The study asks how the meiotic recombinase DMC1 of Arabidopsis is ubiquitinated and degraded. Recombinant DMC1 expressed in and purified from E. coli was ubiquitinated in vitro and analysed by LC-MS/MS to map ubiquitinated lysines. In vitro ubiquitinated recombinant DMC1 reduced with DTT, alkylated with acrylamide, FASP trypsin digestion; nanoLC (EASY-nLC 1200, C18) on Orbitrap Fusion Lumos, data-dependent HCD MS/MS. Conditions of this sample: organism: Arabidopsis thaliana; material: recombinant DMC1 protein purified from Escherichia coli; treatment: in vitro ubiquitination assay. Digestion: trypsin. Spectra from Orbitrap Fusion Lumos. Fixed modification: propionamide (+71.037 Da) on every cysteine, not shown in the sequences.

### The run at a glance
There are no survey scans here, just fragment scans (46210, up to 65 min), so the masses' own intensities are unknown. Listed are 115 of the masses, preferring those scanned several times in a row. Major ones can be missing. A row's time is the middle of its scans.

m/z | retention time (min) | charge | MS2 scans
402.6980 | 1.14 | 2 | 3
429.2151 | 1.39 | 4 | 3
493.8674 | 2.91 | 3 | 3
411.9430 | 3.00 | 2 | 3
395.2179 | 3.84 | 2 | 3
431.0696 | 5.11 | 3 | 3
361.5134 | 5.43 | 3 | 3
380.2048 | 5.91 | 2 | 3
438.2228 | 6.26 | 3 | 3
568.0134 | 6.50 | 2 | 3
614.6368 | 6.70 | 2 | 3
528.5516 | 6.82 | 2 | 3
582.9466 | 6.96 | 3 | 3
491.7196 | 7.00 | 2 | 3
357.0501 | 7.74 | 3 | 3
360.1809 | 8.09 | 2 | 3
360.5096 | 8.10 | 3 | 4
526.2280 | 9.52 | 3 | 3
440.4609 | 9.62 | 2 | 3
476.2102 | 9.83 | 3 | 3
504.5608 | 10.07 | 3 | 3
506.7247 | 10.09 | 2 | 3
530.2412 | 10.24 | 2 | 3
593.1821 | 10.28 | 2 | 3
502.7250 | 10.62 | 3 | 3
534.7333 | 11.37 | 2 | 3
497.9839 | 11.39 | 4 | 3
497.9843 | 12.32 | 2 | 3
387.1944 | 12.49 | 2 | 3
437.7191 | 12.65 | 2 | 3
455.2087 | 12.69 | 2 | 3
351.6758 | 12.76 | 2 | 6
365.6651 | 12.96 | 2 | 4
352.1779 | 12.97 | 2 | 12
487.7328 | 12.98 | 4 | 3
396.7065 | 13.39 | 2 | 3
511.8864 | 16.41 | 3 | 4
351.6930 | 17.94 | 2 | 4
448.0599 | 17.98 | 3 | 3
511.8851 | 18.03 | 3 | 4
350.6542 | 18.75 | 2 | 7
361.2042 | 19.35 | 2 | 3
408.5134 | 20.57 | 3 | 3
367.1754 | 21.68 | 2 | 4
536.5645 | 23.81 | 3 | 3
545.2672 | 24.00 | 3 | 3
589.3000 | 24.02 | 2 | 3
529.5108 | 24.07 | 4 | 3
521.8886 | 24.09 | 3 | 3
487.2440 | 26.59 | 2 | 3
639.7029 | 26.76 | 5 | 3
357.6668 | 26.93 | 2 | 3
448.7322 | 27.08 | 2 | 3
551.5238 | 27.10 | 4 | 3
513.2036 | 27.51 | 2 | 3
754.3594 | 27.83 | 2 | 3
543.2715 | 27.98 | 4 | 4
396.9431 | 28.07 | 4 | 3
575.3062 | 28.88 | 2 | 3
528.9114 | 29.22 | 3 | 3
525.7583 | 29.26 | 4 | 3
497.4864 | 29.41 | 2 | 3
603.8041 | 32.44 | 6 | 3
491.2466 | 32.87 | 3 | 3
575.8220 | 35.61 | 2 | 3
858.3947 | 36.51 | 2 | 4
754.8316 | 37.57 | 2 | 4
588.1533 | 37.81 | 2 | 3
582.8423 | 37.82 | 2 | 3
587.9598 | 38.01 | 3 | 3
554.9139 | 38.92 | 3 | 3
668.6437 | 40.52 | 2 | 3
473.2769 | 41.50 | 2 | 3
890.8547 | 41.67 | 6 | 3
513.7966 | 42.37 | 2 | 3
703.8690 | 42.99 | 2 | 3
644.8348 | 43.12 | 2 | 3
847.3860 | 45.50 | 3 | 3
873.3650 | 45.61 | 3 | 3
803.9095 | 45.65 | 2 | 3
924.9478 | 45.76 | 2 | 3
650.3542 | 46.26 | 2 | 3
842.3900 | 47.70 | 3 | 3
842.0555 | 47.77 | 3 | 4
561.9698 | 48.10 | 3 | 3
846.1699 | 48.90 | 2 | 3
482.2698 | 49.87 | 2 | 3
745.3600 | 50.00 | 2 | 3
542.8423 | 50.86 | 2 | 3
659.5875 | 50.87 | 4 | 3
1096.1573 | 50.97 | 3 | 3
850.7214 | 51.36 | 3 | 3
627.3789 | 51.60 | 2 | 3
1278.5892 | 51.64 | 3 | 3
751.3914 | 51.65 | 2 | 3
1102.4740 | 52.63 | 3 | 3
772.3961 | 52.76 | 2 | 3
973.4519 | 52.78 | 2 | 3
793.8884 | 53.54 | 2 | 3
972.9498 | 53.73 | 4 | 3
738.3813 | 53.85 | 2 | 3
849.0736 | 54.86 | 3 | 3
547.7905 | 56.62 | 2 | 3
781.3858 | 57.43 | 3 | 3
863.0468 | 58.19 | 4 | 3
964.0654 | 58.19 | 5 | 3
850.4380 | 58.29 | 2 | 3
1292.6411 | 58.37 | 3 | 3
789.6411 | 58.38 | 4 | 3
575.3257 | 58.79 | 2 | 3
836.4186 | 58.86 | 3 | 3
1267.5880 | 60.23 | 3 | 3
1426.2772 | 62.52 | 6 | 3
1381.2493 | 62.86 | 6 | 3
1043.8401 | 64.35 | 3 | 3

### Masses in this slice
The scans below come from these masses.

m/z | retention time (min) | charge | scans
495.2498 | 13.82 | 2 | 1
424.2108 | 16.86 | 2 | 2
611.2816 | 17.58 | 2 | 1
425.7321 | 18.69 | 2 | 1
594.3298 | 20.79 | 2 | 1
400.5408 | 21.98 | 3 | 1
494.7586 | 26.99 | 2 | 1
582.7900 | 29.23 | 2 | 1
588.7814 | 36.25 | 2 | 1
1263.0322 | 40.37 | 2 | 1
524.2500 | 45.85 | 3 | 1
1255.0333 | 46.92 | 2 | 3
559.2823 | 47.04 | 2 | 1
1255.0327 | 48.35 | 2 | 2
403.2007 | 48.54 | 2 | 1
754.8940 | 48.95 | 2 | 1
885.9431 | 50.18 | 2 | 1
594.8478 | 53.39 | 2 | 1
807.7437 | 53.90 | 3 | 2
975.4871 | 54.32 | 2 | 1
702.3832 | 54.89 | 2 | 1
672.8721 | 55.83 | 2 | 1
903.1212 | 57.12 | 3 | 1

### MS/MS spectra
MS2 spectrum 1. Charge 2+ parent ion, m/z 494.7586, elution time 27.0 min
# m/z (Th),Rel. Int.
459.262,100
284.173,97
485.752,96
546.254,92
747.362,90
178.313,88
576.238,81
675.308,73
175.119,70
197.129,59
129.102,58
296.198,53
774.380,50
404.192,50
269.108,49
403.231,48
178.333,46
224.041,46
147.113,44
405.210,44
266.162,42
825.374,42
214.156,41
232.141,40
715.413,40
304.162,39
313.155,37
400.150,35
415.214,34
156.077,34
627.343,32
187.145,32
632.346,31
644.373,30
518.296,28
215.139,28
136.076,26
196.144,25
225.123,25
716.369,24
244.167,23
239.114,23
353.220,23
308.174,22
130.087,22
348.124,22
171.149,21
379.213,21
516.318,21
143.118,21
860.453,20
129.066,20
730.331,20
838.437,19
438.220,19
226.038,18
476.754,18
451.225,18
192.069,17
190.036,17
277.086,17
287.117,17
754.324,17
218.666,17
Leading candidate: QLDNLTER
Probability correct: 99%
Ions assigned: 175.119 (y1) | 304.162 (y2) | 405.210 (y3) | 518.296 (y4) | 632.346 (y5) | 747.362 (y6) | 860.453 (y7) | 730.331 (y6-NH3) | 225.123 (b2-NH3) | 214.156 (a2) | 485.752 (p-H2O++)

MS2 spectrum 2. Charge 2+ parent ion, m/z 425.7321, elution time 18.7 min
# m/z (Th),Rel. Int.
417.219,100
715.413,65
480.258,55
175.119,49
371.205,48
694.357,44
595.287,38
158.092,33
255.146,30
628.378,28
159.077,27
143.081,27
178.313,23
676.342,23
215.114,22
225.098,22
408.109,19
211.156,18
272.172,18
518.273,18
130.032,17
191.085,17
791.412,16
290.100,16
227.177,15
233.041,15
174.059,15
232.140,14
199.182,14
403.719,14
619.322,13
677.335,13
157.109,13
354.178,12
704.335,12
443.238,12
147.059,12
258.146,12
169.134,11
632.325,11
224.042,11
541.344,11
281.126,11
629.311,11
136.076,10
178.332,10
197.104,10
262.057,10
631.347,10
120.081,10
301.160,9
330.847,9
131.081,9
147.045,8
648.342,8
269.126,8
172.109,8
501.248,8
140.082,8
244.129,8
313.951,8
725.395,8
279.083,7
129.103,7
Leading candidate: RVDFTGR
Probability correct: 99%
Ions assigned: 175.119 (y1) | 232.140 (y2) | 480.258 (y4) | 595.287 (y5) | 694.357 (y6) | 371.205 (b3) | 518.273 (b4) | 619.322 (b5) | 676.342 (b6) | 157.109 (y1-H2O) | 158.092 (y1-NH3) | 215.114 (y2-NH3) | 677.335 (y6-NH3) | 354.178 (b3-NH3) | 501.248 (b4-NH3) | 301.160 (b5-H2O++) | 417.219 (p-NH3++) | 131.081 (int(TG-CO)) | 159.077 (int(TG)) | 120.081 (immonium F)

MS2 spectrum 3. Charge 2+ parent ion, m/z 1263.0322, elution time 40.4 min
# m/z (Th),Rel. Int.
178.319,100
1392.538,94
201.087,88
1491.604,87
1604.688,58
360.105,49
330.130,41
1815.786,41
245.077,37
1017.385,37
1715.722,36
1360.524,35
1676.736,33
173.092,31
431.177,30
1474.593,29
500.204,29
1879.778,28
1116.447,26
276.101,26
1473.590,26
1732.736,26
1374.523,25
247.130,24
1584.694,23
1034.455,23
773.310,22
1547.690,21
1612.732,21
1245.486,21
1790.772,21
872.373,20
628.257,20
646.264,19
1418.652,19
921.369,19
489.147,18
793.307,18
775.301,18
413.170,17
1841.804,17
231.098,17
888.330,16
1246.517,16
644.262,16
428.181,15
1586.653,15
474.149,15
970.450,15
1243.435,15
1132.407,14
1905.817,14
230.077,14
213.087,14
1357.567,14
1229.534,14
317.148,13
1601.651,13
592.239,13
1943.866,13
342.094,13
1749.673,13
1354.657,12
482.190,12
Leading candidate: AEETSQM[Oxidation]QLVEREENDEDEDL
Probability correct: 99%
Ions assigned: 247.130 (y2) | 1392.538 (y11) | 1491.604 (y12) | 1604.688 (y13) | 1732.736 (y14) | 1879.778 (y15) | 201.087 (b2) | 330.130 (b3) | 431.177 (b4) | 646.264 (b6) | 793.307 (b7) | 921.369 (b8) | 1034.455 (b9) | 1418.652 (b12) | 1547.690 (b13) | 1676.736 (b14) | 1790.772 (b15) | 1905.817 (b16) | 1245.486 (y10-H2O) | 1374.523 (y11-H2O) | 1473.590 (y12-H2O) | 1474.593 (y12-NH3) | 1586.653 (y13-H2O) | 1715.722 (y14-NH3) | 1815.786 (y15-CH4SO) | 413.170 (b4-H2O) | 500.204 (b5-H2O) | 628.257 (b6-H2O) | 775.301 (b7-H2O) | 970.450 (b9-CH4SO) | 1354.657 (b12-CH4SO) | 1612.732 (b14-CH4SO) | 1841.804 (b16-CH4SO) | 173.092 (a2) | 213.087 (int(ET-H2O)) | 230.077 (int(ND)) | 231.098 (int(ET)) | 245.077 (int(DE)) | 276.101 (int(QM[Oxidation])) | 342.094 (int(DED-H2O)) | 360.105 (int(DED)) | 474.149 (int(NDED)) | 489.147 (int(DEDE))

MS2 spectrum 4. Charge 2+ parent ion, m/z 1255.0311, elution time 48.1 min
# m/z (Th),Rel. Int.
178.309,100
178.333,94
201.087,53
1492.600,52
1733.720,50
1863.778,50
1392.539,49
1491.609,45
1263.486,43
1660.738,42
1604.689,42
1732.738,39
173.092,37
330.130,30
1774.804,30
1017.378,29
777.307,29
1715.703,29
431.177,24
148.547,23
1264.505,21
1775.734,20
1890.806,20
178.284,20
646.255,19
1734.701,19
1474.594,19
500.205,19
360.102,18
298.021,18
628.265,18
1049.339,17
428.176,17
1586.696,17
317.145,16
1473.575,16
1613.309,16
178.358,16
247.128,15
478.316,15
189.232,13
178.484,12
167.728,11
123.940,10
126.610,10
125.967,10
Compared with scan 3, this peptide measures about 16.00 Da lighter. Recurring here: scan 3's b3, b4, b6, y2, y11, y12, y13 and y14. Shifted by that mass: that scan's b7 to 777.307, b14 to 1660.738, b15 to 1774.804, y15 to 1863.778.
Leading candidate: AEETSQMQLVEREENDEDEDL
Probability correct: 99%
Ions assigned: 247.128 (y2) | 1263.486 (y10) | 1392.539 (y11) | 1491.609 (y12) | 1604.689 (y13) | 1732.738 (y14) | 1863.778 (y15) | 201.087 (b2) | 330.130 (b3) | 431.177 (b4) | 646.255 (b6) | 777.307 (b7) | 1660.738 (b14) | 1774.804 (b15) | 1473.575 (y12-H2O) | 1474.594 (y12-NH3) | 1586.696 (y13-H2O) | 1715.703 (y14-NH3) | 500.205 (b5-H2O) | 628.265 (b6-H2O) | 173.092 (a2) | 317.145 (int(TSQ)) | 360.102 (int(DED)) | 1492.600 (y12 iso1)

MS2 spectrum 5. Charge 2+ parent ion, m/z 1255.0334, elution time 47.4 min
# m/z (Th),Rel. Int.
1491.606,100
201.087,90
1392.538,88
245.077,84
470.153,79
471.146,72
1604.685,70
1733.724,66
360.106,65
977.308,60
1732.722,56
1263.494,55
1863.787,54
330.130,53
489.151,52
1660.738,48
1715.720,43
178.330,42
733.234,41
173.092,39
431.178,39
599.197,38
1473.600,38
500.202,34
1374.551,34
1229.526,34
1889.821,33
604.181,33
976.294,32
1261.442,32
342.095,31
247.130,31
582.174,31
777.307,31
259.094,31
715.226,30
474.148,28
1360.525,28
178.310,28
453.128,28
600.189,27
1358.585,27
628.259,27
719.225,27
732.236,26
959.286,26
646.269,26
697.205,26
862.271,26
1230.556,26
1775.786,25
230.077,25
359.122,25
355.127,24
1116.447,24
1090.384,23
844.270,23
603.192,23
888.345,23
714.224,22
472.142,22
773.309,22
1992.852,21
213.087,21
Same precursor as scan 4. Shared peaks include scan 4's b14, y2, y10, y11, y12, y13, y14 and y15.
Leading candidate: AEETSQMQLVEREENDEDEDL
Probability correct: 99%
Ions assigned: 247.130 (y2) | 1263.494 (y10) | 1392.538 (y11) | 1491.606 (y12) | 1604.685 (y13) | 1732.722 (y14) | 1863.787 (y15) | 201.087 (b2) | 330.130 (b3) | 431.178 (b4) | 646.269 (b6) | 777.307 (b7) | 1660.738 (b14) | 1889.821 (b16) | 1090.384 (y9-NH3) | 1374.551 (y11-H2O) | 1473.600 (y12-H2O) | 1715.720 (y14-NH3) | 500.202 (b5-H2O) | 628.259 (b6-H2O) | 888.345 (b8-NH3) | 1229.526 (b11-NH3) | 173.092 (a2) | 230.077 (int(ND)) | 245.077 (int(DE)) | 259.094 (int(EE)) | 342.095 (int(DED-H2O)) | 359.122 (int(END)) | 360.106 (int(DED)) | 474.148 (int(NDED)) | 1733.724 (y14 iso1)

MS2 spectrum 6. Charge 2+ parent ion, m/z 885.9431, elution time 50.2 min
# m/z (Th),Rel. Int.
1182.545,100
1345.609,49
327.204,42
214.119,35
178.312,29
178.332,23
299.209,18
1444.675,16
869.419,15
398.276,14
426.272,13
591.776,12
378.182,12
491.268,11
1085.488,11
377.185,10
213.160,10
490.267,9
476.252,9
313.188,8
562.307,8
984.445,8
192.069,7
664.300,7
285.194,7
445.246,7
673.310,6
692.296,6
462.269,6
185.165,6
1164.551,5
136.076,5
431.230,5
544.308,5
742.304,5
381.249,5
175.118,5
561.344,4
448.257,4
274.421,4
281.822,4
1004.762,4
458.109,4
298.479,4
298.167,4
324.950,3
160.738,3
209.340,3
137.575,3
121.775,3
Leading candidate: GGVIVYPTDSGYALGCK
Probability correct: 99%
Ions assigned: 378.182 (y3) | 491.268 (y4) | 562.307 (y5) | 869.419 (y8) | 984.445 (y9) | 1085.488 (y10) | 1182.545 (y11) | 591.776 (y11++) | 1345.609 (y12) | 673.310 (y12++) | 1444.675 (y13) | 214.119 (b3) | 327.204 (b4) | 426.272 (b5) | 664.300 (y12-H2O++) | 299.209 (a4) | 398.276 (a5) | 185.165 (int(VI-CO)) | 213.160 (int(VI)) | 136.076 (immonium Y)

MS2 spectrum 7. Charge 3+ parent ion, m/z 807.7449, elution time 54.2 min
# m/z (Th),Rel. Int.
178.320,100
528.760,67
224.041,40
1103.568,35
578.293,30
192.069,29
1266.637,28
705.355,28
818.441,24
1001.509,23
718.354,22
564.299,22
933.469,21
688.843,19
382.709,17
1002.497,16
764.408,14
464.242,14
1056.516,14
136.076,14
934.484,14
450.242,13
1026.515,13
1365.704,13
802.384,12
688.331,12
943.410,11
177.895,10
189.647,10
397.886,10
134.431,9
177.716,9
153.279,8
Leading candidate: LLREDHYEVYGLDIGSDAISR
Probability correct: 90%
Ions assigned: 705.355 (y7) | 818.441 (y8) | 933.469 (y9) | 1103.568 (y11) | 1266.637 (y12) | 1365.704 (y13) | 764.408 (b6) | 382.709 (b6++) | 464.242 (b7++) | 1056.516 (b8) | 528.760 (b8++) | 578.293 (b9++) | 688.331 (b11++) | 802.384 (b13++) | 136.076 (immonium Y)

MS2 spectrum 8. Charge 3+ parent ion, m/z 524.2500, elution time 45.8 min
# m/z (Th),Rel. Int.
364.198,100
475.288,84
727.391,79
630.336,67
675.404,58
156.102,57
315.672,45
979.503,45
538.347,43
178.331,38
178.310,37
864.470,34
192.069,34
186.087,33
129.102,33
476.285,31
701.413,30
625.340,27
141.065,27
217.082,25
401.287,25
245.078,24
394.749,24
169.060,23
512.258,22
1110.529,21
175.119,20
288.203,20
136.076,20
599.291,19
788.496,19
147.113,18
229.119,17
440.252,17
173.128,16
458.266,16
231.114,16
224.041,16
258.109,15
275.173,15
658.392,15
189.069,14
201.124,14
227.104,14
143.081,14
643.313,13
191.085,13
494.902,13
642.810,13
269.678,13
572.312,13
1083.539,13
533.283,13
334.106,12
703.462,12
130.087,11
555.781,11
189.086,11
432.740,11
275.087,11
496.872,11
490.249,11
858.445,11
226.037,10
Leading candidate: ANTSSMDYYHLLR
Probability correct: 99%
Ions assigned: 175.119 (y1) | 288.203 (y2) | 401.287 (y3) | 538.347 (y4) | 269.678 (y4++) | 701.413 (y5) | 864.470 (y6) | 432.740 (y6++) | 979.503 (y7) | 490.249 (y7++) | 1110.529 (y8) | 555.781 (y8++) | 599.291 (y9++) | 642.810 (y10++) | 186.087 (b2) | 169.060 (b2-NH3) | 334.106 (int(SMD)) | 136.076 (immonium Y) | 643.313 (y10++ iso1)

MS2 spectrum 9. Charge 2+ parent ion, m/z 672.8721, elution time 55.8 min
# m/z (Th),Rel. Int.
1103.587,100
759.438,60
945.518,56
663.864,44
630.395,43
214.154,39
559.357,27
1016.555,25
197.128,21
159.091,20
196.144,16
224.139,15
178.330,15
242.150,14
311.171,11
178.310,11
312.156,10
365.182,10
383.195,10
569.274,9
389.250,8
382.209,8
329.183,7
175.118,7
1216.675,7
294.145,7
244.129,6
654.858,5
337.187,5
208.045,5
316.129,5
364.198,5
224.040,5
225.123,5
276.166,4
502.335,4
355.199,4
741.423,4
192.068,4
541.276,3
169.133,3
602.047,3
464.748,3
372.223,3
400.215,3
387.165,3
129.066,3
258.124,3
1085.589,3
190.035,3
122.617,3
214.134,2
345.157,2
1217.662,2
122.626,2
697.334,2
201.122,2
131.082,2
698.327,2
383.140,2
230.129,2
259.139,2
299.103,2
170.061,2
Leading candidate: QLSAWEAGILTR
Probability correct: 99%
Ions assigned: 175.118 (y1) | 276.166 (y2) | 389.250 (y3) | 502.335 (y4) | 559.357 (y5) | 630.395 (y6) | 759.438 (y7) | 945.518 (y8) | 1016.555 (y9) | 1103.587 (y10) | 1216.675 (y11) | 242.150 (b2) | 329.183 (b3) | 400.215 (b4) | 259.139 (y2-NH3) | 372.223 (y3-NH3) | 741.423 (y7-H2O) | 464.748 (y8-NH3++) | 224.139 (b2-H2O) | 225.123 (b2-NH3) | 311.171 (b3-H2O) | 312.156 (b3-NH3) | 382.209 (b4-H2O) | 383.195 (b4-NH3) | 569.274 (b5-NH3) | 697.334 (b6-H2O) | 214.154 (a2) | 663.864 (p-H2O++) | 129.066 (int(AG)) | 201.122 (int(LS)) | 230.129 (int(AW-CO)) | 258.124 (int(AW)) | 316.129 (int(WE)) | 345.157 (int(SAW)) | 387.165 (int(AWE)) | 159.091 (immonium W)

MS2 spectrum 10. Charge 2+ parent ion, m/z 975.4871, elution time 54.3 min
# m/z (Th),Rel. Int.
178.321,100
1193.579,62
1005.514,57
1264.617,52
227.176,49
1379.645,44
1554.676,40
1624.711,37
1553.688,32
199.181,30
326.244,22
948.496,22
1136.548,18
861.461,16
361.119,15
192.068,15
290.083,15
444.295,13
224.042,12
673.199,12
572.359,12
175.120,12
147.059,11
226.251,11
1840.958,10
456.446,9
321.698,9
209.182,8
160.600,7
Leading candidate: IIVACDAGMGSSAMGAGVLR
Probability correct: 99%
Ions assigned: 175.120 (y1) | 444.295 (y4) | 572.359 (y6) | 861.461 (y9) | 948.496 (y10) | 1005.514 (y11) | 1136.548 (y12) | 1193.579 (y13) | 1264.617 (y14) | 1379.645 (y15) | 1553.688 (y16) | 1624.711 (y17) | 227.176 (b2) | 326.244 (b3) | 199.181 (a2) | 290.083 (int(CD)) | 361.119 (int(ACD))

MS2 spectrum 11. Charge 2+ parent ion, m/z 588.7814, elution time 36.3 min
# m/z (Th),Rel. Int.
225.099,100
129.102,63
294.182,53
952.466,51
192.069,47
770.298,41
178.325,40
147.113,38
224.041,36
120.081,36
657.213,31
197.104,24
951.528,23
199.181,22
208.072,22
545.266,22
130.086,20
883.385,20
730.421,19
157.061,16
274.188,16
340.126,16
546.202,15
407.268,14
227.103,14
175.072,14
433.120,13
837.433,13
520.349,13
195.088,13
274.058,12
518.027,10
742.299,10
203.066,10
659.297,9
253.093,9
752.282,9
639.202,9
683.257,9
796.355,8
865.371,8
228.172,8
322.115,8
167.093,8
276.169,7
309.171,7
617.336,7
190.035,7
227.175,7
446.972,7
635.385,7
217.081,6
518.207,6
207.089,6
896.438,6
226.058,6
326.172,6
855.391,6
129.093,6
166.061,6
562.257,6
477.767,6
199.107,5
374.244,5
Leading candidate: SHDSDDLLFK
Probability correct: 99%
Ions assigned: 147.113 (y1) | 294.182 (y2) | 407.268 (y3) | 520.349 (y4) | 837.433 (y7) | 952.466 (y8) | 545.266 (y9++) | 225.099 (b2) | 340.126 (b3) | 657.213 (b6) | 770.298 (b7) | 883.385 (b8) | 129.102 (y1-H2O) | 130.086 (y1-NH3) | 276.169 (y2-H2O) | 207.089 (b2-H2O) | 322.115 (b3-H2O) | 639.202 (b6-H2O) | 752.282 (b7-H2O) | 865.371 (b8-H2O) | 197.104 (a2) | 742.299 (a7) | 855.391 (a8) | 175.072 (int(DS-CO)) | 199.181 (int(LL-CO)) | 203.066 (int(DS)) | 227.175 (int(LL)) | 253.093 (int(HD)) | 374.244 (int(LLF)) | 433.120 (int(DSDD)) | 120.081 (immonium F)

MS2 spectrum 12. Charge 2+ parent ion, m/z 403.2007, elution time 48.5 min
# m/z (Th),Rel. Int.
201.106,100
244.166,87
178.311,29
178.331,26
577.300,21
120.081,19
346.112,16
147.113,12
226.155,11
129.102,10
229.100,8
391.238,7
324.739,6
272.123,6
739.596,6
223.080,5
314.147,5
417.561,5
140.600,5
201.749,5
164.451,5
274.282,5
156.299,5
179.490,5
Leading candidate: no peptide assigned

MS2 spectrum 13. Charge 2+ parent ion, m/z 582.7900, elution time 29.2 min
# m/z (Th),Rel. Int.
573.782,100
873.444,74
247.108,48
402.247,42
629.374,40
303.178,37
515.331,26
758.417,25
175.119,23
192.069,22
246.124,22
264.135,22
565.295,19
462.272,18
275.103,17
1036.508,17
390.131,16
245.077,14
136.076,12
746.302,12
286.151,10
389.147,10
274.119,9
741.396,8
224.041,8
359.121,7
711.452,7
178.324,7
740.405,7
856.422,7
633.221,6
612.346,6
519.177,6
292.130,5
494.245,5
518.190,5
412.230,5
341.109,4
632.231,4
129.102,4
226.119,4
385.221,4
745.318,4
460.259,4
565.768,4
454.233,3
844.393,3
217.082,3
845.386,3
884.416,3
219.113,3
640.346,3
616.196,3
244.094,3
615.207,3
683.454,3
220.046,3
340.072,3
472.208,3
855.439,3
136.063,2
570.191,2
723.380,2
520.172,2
Leading candidate: QYDENLVQR
Probability correct: 99%
Ions assigned: 175.119 (y1) | 303.178 (y2) | 402.247 (y3) | 515.331 (y4) | 629.374 (y5) | 758.417 (y6) | 873.444 (y7) | 1036.508 (y8) | 292.130 (b2) | 286.151 (y2-NH3) | 385.221 (y3-NH3) | 612.346 (y5-NH3) | 740.405 (y6-H2O) | 741.396 (y6-NH3) | 855.439 (y7-H2O) | 856.422 (y7-NH3) | 274.119 (b2-H2O) | 275.103 (b2-NH3) | 389.147 (b3-H2O) | 390.131 (b3-NH3) | 518.190 (b4-H2O) | 519.177 (b4-NH3) | 632.231 (b5-H2O) | 633.221 (b5-NH3) | 745.318 (b6-H2O) | 746.302 (b6-NH3) | 844.393 (b7-H2O) | 264.135 (a2) | 573.782 (p-H2O++) | 217.082 (int(DE-CO)) | 244.094 (int(EN)) | 245.077 (int(DE)) | 341.109 (int(DEN-H2O)) | 359.121 (int(DEN)) | 472.208 (int(DENL)) | 136.076 (immonium Y)

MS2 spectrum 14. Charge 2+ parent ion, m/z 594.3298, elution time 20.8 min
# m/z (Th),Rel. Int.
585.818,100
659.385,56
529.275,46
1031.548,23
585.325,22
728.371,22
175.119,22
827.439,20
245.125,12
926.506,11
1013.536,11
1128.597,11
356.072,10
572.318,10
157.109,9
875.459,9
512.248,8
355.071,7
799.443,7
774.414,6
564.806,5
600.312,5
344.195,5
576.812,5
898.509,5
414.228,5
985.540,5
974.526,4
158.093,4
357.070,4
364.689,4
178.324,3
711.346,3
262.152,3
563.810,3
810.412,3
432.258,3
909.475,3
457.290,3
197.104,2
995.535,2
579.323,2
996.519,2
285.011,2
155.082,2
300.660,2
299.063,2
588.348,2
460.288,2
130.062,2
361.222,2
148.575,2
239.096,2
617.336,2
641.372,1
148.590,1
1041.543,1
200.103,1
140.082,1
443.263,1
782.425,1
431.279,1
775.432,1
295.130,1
Leading candidate: RGVTDAQVVSR
Probability correct: 99%
Ions assigned: 175.119 (y1) | 262.152 (y2) | 361.222 (y3) | 460.288 (y4) | 588.348 (y5) | 659.385 (y6) | 774.414 (y7) | 875.459 (y8) | 974.526 (y9) | 1031.548 (y10) | 529.275 (b5) | 600.312 (b6) | 300.660 (b6++) | 728.371 (b7) | 364.689 (b7++) | 827.439 (b8) | 414.228 (b8++) | 926.506 (b9) | 1013.536 (b10) | 157.109 (y1-H2O) | 158.093 (y1-NH3) | 245.125 (y2-NH3) | 344.195 (y3-NH3) | 443.263 (y4-NH3) | 641.372 (y6-H2O) | 197.104 (b2-NH3) | 512.248 (b5-NH3) | 711.346 (b7-NH3) | 810.412 (b8-NH3) | 909.475 (b9-NH3) | 995.535 (b10-H2O) | 996.519 (b10-NH3) | 572.318 (a6) | 799.443 (a8) | 898.509 (a9) | 985.540 (a10) | 585.325 (p-H2O++) | 585.818 (p-NH3++) | 200.103 (int(AQ))

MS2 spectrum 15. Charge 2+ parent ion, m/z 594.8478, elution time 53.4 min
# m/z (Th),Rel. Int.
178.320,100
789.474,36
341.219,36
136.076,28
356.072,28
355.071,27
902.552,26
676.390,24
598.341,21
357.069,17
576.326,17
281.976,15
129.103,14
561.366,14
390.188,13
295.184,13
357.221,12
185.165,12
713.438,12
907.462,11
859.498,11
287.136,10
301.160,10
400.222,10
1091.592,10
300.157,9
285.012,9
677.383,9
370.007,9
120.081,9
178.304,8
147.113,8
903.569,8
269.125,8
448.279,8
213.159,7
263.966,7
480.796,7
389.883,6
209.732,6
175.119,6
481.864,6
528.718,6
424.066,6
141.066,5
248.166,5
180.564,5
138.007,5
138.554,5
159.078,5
Leading candidate: ASQLLDISLTK
Probability correct: 99%
Ions assigned: 147.113 (y1) | 448.279 (y4) | 561.366 (y5) | 676.390 (y6) | 789.474 (y7) | 902.552 (y8) | 159.078 (b2) | 287.136 (b3) | 400.222 (b4) | 129.103 (y1-H2O) | 141.066 (b2-H2O) | 269.125 (b3-H2O)

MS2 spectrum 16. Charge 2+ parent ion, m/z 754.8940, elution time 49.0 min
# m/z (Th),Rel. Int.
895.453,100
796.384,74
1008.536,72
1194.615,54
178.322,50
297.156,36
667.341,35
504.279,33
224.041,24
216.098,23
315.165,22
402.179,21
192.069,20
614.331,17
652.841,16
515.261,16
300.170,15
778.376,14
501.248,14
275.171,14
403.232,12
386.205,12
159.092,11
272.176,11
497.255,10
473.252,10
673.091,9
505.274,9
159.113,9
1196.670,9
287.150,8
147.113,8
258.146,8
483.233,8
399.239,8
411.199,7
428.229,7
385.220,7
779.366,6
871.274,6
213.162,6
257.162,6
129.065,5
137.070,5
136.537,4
Leading candidate: VSQWLVEYTQQK
Probability correct: 99%
Ions assigned: 147.113 (y1) | 275.171 (y2) | 403.232 (y3) | 504.279 (y4) | 667.341 (y5) | 796.384 (y6) | 895.453 (y7) | 1008.536 (y8) | 1194.615 (y9) | 315.165 (b3) | 501.248 (b4) | 614.331 (b5) | 257.162 (y2-H2O) | 258.146 (y2-NH3) | 385.220 (y3-H2O) | 386.205 (y3-NH3) | 778.376 (y6-H2O) | 652.841 (y10-H2O++) | 297.156 (b3-H2O) | 483.233 (b4-H2O) | 159.113 (a2) | 473.252 (a4) | 213.162 (int(LV)) | 216.098 (int(SQ)) | 272.176 (int(WL-CO)) | 300.170 (int(WL)) | 399.239 (int(WLV)) | 402.179 (int(SQW)) | 428.229 (int(QWL)) | 515.261 (int(SQWL)) | 159.092 (immonium W)

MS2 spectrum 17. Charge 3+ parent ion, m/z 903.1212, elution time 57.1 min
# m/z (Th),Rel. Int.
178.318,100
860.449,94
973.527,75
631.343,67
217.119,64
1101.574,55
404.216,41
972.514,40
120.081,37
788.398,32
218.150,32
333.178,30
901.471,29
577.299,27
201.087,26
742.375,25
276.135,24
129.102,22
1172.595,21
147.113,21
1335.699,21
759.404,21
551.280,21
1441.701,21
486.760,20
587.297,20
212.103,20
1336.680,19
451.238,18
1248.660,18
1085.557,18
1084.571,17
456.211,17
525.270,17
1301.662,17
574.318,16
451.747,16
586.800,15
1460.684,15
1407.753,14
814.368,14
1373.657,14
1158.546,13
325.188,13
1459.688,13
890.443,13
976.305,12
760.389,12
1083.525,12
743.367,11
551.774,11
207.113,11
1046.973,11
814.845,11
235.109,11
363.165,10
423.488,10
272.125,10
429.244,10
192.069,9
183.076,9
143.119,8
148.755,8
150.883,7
Leading candidate: KVYDAPNLAEAEASFQITQGGIADAK
Probability correct: 90%
Ions assigned: 147.113 (y1) | 218.150 (y2) | 333.178 (y3) | 404.216 (y4) | 574.318 (y6) | 631.343 (y7) | 759.404 (y8) | 860.449 (y9) | 973.527 (y10) | 1248.660 (y12) | 1335.699 (y13) | 577.299 (b5) | 788.398 (b7) | 901.471 (b8) | 451.238 (b8++) | 972.514 (b9) | 486.760 (b9++) | 1101.574 (b10) | 551.280 (b10++) | 1172.595 (b11) | 586.800 (b11++) | 1301.662 (b12) | 1459.688 (b14) | 129.102 (y1-H2O) | 742.375 (y8-NH3) | 1084.571 (y11-NH3) | 1441.701 (b14-H2O) | 183.076 (int(AE-H2O)) | 201.087 (int(AE)) | 207.113 (int(SF-CO)) | 212.103 (int(PN)) | 235.109 (int(SF)) | 272.125 (int(AEA)) | 276.135 (int(FQ)) | 325.188 (int(PNL)) | 363.165 (int(SFQ)) | 525.270 (int(PNLAE)) | 120.081 (immonium F) | 587.297 (b11++ iso1) | 1460.684 (b14 iso1)

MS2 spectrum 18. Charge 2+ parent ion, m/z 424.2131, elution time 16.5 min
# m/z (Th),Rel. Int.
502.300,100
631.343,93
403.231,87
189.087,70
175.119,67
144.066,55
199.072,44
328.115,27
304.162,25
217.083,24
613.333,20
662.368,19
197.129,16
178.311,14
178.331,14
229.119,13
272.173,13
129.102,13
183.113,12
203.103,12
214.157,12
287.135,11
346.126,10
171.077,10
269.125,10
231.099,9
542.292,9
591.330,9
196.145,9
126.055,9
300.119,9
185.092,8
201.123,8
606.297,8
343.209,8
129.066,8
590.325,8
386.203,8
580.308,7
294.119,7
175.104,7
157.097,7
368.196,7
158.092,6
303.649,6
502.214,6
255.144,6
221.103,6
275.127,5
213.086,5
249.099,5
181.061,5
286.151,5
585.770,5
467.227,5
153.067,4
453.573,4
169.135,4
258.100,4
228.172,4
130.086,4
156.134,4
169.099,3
Leading candidate: DTEVVER
Probability correct: 98%
Ions assigned: 175.119 (y1) | 304.162 (y2) | 403.231 (y3) | 502.300 (y4) | 631.343 (y5) | 217.083 (b2) | 346.126 (b3) | 158.092 (y1-NH3) | 286.151 (y2-H2O) | 287.135 (y2-NH3) | 386.203 (y3-NH3) | 613.333 (y5-H2O) | 199.072 (b2-H2O) | 328.115 (b3-H2O) | 189.087 (a2) | 201.123 (int(EV-CO)) | 203.103 (int(TE-CO)) | 213.086 (int(TE-H2O)) | 229.119 (int(EV)) | 231.099 (int(TE))

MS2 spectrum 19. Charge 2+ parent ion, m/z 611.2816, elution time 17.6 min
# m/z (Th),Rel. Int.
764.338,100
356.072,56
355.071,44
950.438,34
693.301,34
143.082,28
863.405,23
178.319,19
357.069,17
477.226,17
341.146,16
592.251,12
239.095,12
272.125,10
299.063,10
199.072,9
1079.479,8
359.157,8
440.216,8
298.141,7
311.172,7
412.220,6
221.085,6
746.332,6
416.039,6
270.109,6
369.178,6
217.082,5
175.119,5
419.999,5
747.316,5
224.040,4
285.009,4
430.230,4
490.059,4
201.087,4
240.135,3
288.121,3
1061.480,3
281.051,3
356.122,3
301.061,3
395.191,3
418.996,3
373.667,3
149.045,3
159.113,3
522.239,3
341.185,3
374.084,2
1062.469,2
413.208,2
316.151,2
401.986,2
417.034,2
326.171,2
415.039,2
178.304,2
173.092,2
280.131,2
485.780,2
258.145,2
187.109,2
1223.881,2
Leading candidate: AAESVATDCQR
Probability correct: 99%
Ions assigned: 175.119 (y1) | 477.226 (y3) | 592.251 (y4) | 693.301 (y5) | 764.338 (y6) | 863.405 (y7) | 950.438 (y8) | 1079.479 (y9) | 143.082 (b2) | 272.125 (b3) | 359.157 (b4) | 746.332 (y6-H2O) | 747.316 (y6-NH3) | 373.667 (y6-H2O++) | 1061.480 (y9-H2O) | 341.146 (b4-H2O) | 440.216 (b5-H2O) | 159.113 (int(SV-CO)) | 173.092 (int(AT)) | 187.109 (int(SV)) | 199.072 (int(ES-H2O)) | 201.087 (int(AE)) | 217.082 (int(ES)) | 240.135 (int(SVA-H2O)) | 258.145 (int(SVA)) | 270.109 (int(AES-H2O)) | 288.121 (int(AES)) | 298.141 (int(ESV-H2O)) | 316.151 (int(ESV))

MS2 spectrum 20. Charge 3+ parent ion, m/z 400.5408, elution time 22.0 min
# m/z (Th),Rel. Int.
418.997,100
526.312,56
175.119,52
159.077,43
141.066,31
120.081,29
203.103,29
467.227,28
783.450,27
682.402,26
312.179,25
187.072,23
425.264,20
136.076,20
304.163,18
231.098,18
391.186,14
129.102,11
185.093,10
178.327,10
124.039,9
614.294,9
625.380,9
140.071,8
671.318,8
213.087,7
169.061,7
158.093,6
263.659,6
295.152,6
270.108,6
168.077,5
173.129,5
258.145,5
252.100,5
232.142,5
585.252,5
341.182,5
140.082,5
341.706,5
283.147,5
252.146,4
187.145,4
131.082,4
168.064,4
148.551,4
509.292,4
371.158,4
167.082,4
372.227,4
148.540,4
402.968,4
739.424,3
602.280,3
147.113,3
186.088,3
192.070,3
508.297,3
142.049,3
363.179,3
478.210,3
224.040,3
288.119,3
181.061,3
Leading candidate: GETETGVTLHR
Probability correct: 99%
Ions assigned: 175.119 (y1) | 312.179 (y2) | 425.264 (y3) | 526.312 (y4) | 263.659 (y4++) | 625.380 (y5) | 682.402 (y6) | 341.706 (y6++) | 783.450 (y7) | 187.072 (b2) | 288.119 (b3) | 158.093 (y1-NH3) | 295.152 (y2-NH3) | 508.297 (y4-H2O) | 169.061 (b2-H2O) | 270.108 (b3-H2O) | 159.077 (a2) | 203.103 (int(ET-CO)) | 213.087 (int(ET-H2O)) | 231.098 (int(ET)) | 258.145 (int(TGV))

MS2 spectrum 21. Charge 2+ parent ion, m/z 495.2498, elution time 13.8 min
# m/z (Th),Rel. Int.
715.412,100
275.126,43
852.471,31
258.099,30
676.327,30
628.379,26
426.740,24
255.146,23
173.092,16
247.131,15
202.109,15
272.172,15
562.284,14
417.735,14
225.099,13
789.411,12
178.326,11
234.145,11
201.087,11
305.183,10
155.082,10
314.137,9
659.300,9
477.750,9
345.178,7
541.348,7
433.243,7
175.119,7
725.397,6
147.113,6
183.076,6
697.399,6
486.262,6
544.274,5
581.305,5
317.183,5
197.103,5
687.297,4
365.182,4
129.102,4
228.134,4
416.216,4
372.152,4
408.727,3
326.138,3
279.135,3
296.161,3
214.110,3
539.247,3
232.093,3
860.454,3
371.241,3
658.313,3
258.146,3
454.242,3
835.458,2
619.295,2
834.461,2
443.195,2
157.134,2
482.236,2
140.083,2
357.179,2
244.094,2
Leading candidate: EALNEQASK
Probability correct: 99%
Ions assigned: 147.113 (y1) | 234.145 (y2) | 305.183 (y3) | 433.243 (y4) | 562.284 (y5) | 676.327 (y6) | 789.411 (y7) | 860.454 (y8) | 201.087 (b2) | 129.102 (y1-H2O) | 416.216 (y4-NH3) | 544.274 (y5-H2O) | 658.313 (y6-H2O) | 659.300 (y6-NH3) | 183.076 (b2-H2O) | 296.161 (b3-H2O) | 539.247 (b5-H2O) | 173.092 (a2) | 357.179 (int(LNE)) | 372.152 (int(NEQ))

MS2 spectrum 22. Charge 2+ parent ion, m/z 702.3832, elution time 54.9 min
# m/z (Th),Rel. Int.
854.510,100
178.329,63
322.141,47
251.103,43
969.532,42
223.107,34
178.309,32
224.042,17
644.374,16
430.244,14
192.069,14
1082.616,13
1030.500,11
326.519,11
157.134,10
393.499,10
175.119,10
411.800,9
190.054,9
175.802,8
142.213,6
Leading candidate: SYAIDPITLPSAR
Probability correct: 99%
Ions assigned: 175.119 (y1) | 430.244 (y4) | 644.374 (y6) | 854.510 (y8) | 969.532 (y9) | 1082.616 (y10) | 251.103 (b2) | 322.141 (b3) | 223.107 (a2)

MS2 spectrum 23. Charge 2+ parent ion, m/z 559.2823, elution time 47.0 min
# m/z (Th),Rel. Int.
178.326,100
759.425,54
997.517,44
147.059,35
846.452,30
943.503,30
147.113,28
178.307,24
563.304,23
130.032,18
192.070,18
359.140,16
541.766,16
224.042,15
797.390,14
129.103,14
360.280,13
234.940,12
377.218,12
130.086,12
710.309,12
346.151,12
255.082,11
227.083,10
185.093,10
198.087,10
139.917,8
Leading candidate: CPSPVWMVK
Probability correct: 99%
Ions assigned: 147.113 (y1) | 377.218 (y3) | 563.304 (y4) | 759.425 (y6) | 846.452 (y7) | 943.503 (y8) | 359.140 (b3) | 129.103 (y1-H2O) | 130.086 (y1-NH3) | 147.059 (a1)

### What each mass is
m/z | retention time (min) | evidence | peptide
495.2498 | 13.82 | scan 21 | EALNEQASK
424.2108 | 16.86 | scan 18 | DTEVVER
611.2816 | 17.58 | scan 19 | AAESVATDCQR
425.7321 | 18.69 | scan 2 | RVDFTGR
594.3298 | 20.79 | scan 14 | RGVTDAQVVSR
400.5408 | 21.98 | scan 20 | GETETGVTLHR
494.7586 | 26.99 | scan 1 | QLDNLTER
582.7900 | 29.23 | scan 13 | QYDENLVQR
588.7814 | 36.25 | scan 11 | SHDSDDLLFK
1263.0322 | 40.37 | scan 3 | AEETSQM[Oxidation]QLVEREENDEDEDL
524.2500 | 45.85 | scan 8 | ANTSSMDYYHLLR
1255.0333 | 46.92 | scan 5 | AEETSQMQLVEREENDEDEDL
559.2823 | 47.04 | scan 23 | CPSPVWMVK
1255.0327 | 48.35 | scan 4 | AEETSQMQLVEREENDEDEDL
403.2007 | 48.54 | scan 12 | unknown
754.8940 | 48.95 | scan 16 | VSQWLVEYTQQK
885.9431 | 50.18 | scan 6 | GGVIVYPTDSGYALGCK
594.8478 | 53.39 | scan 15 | ASQLLDISLTK
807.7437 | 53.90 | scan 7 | LLREDHYEVYGLDIGSDAISR
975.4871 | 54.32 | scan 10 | IIVACDAGMGSSAMGAGVLR
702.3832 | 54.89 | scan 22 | SYAIDPITLPSAR
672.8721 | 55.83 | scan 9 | QLSAWEAGILTR
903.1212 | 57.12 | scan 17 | KVYDAPNLAEAEASFQITQGGIADAK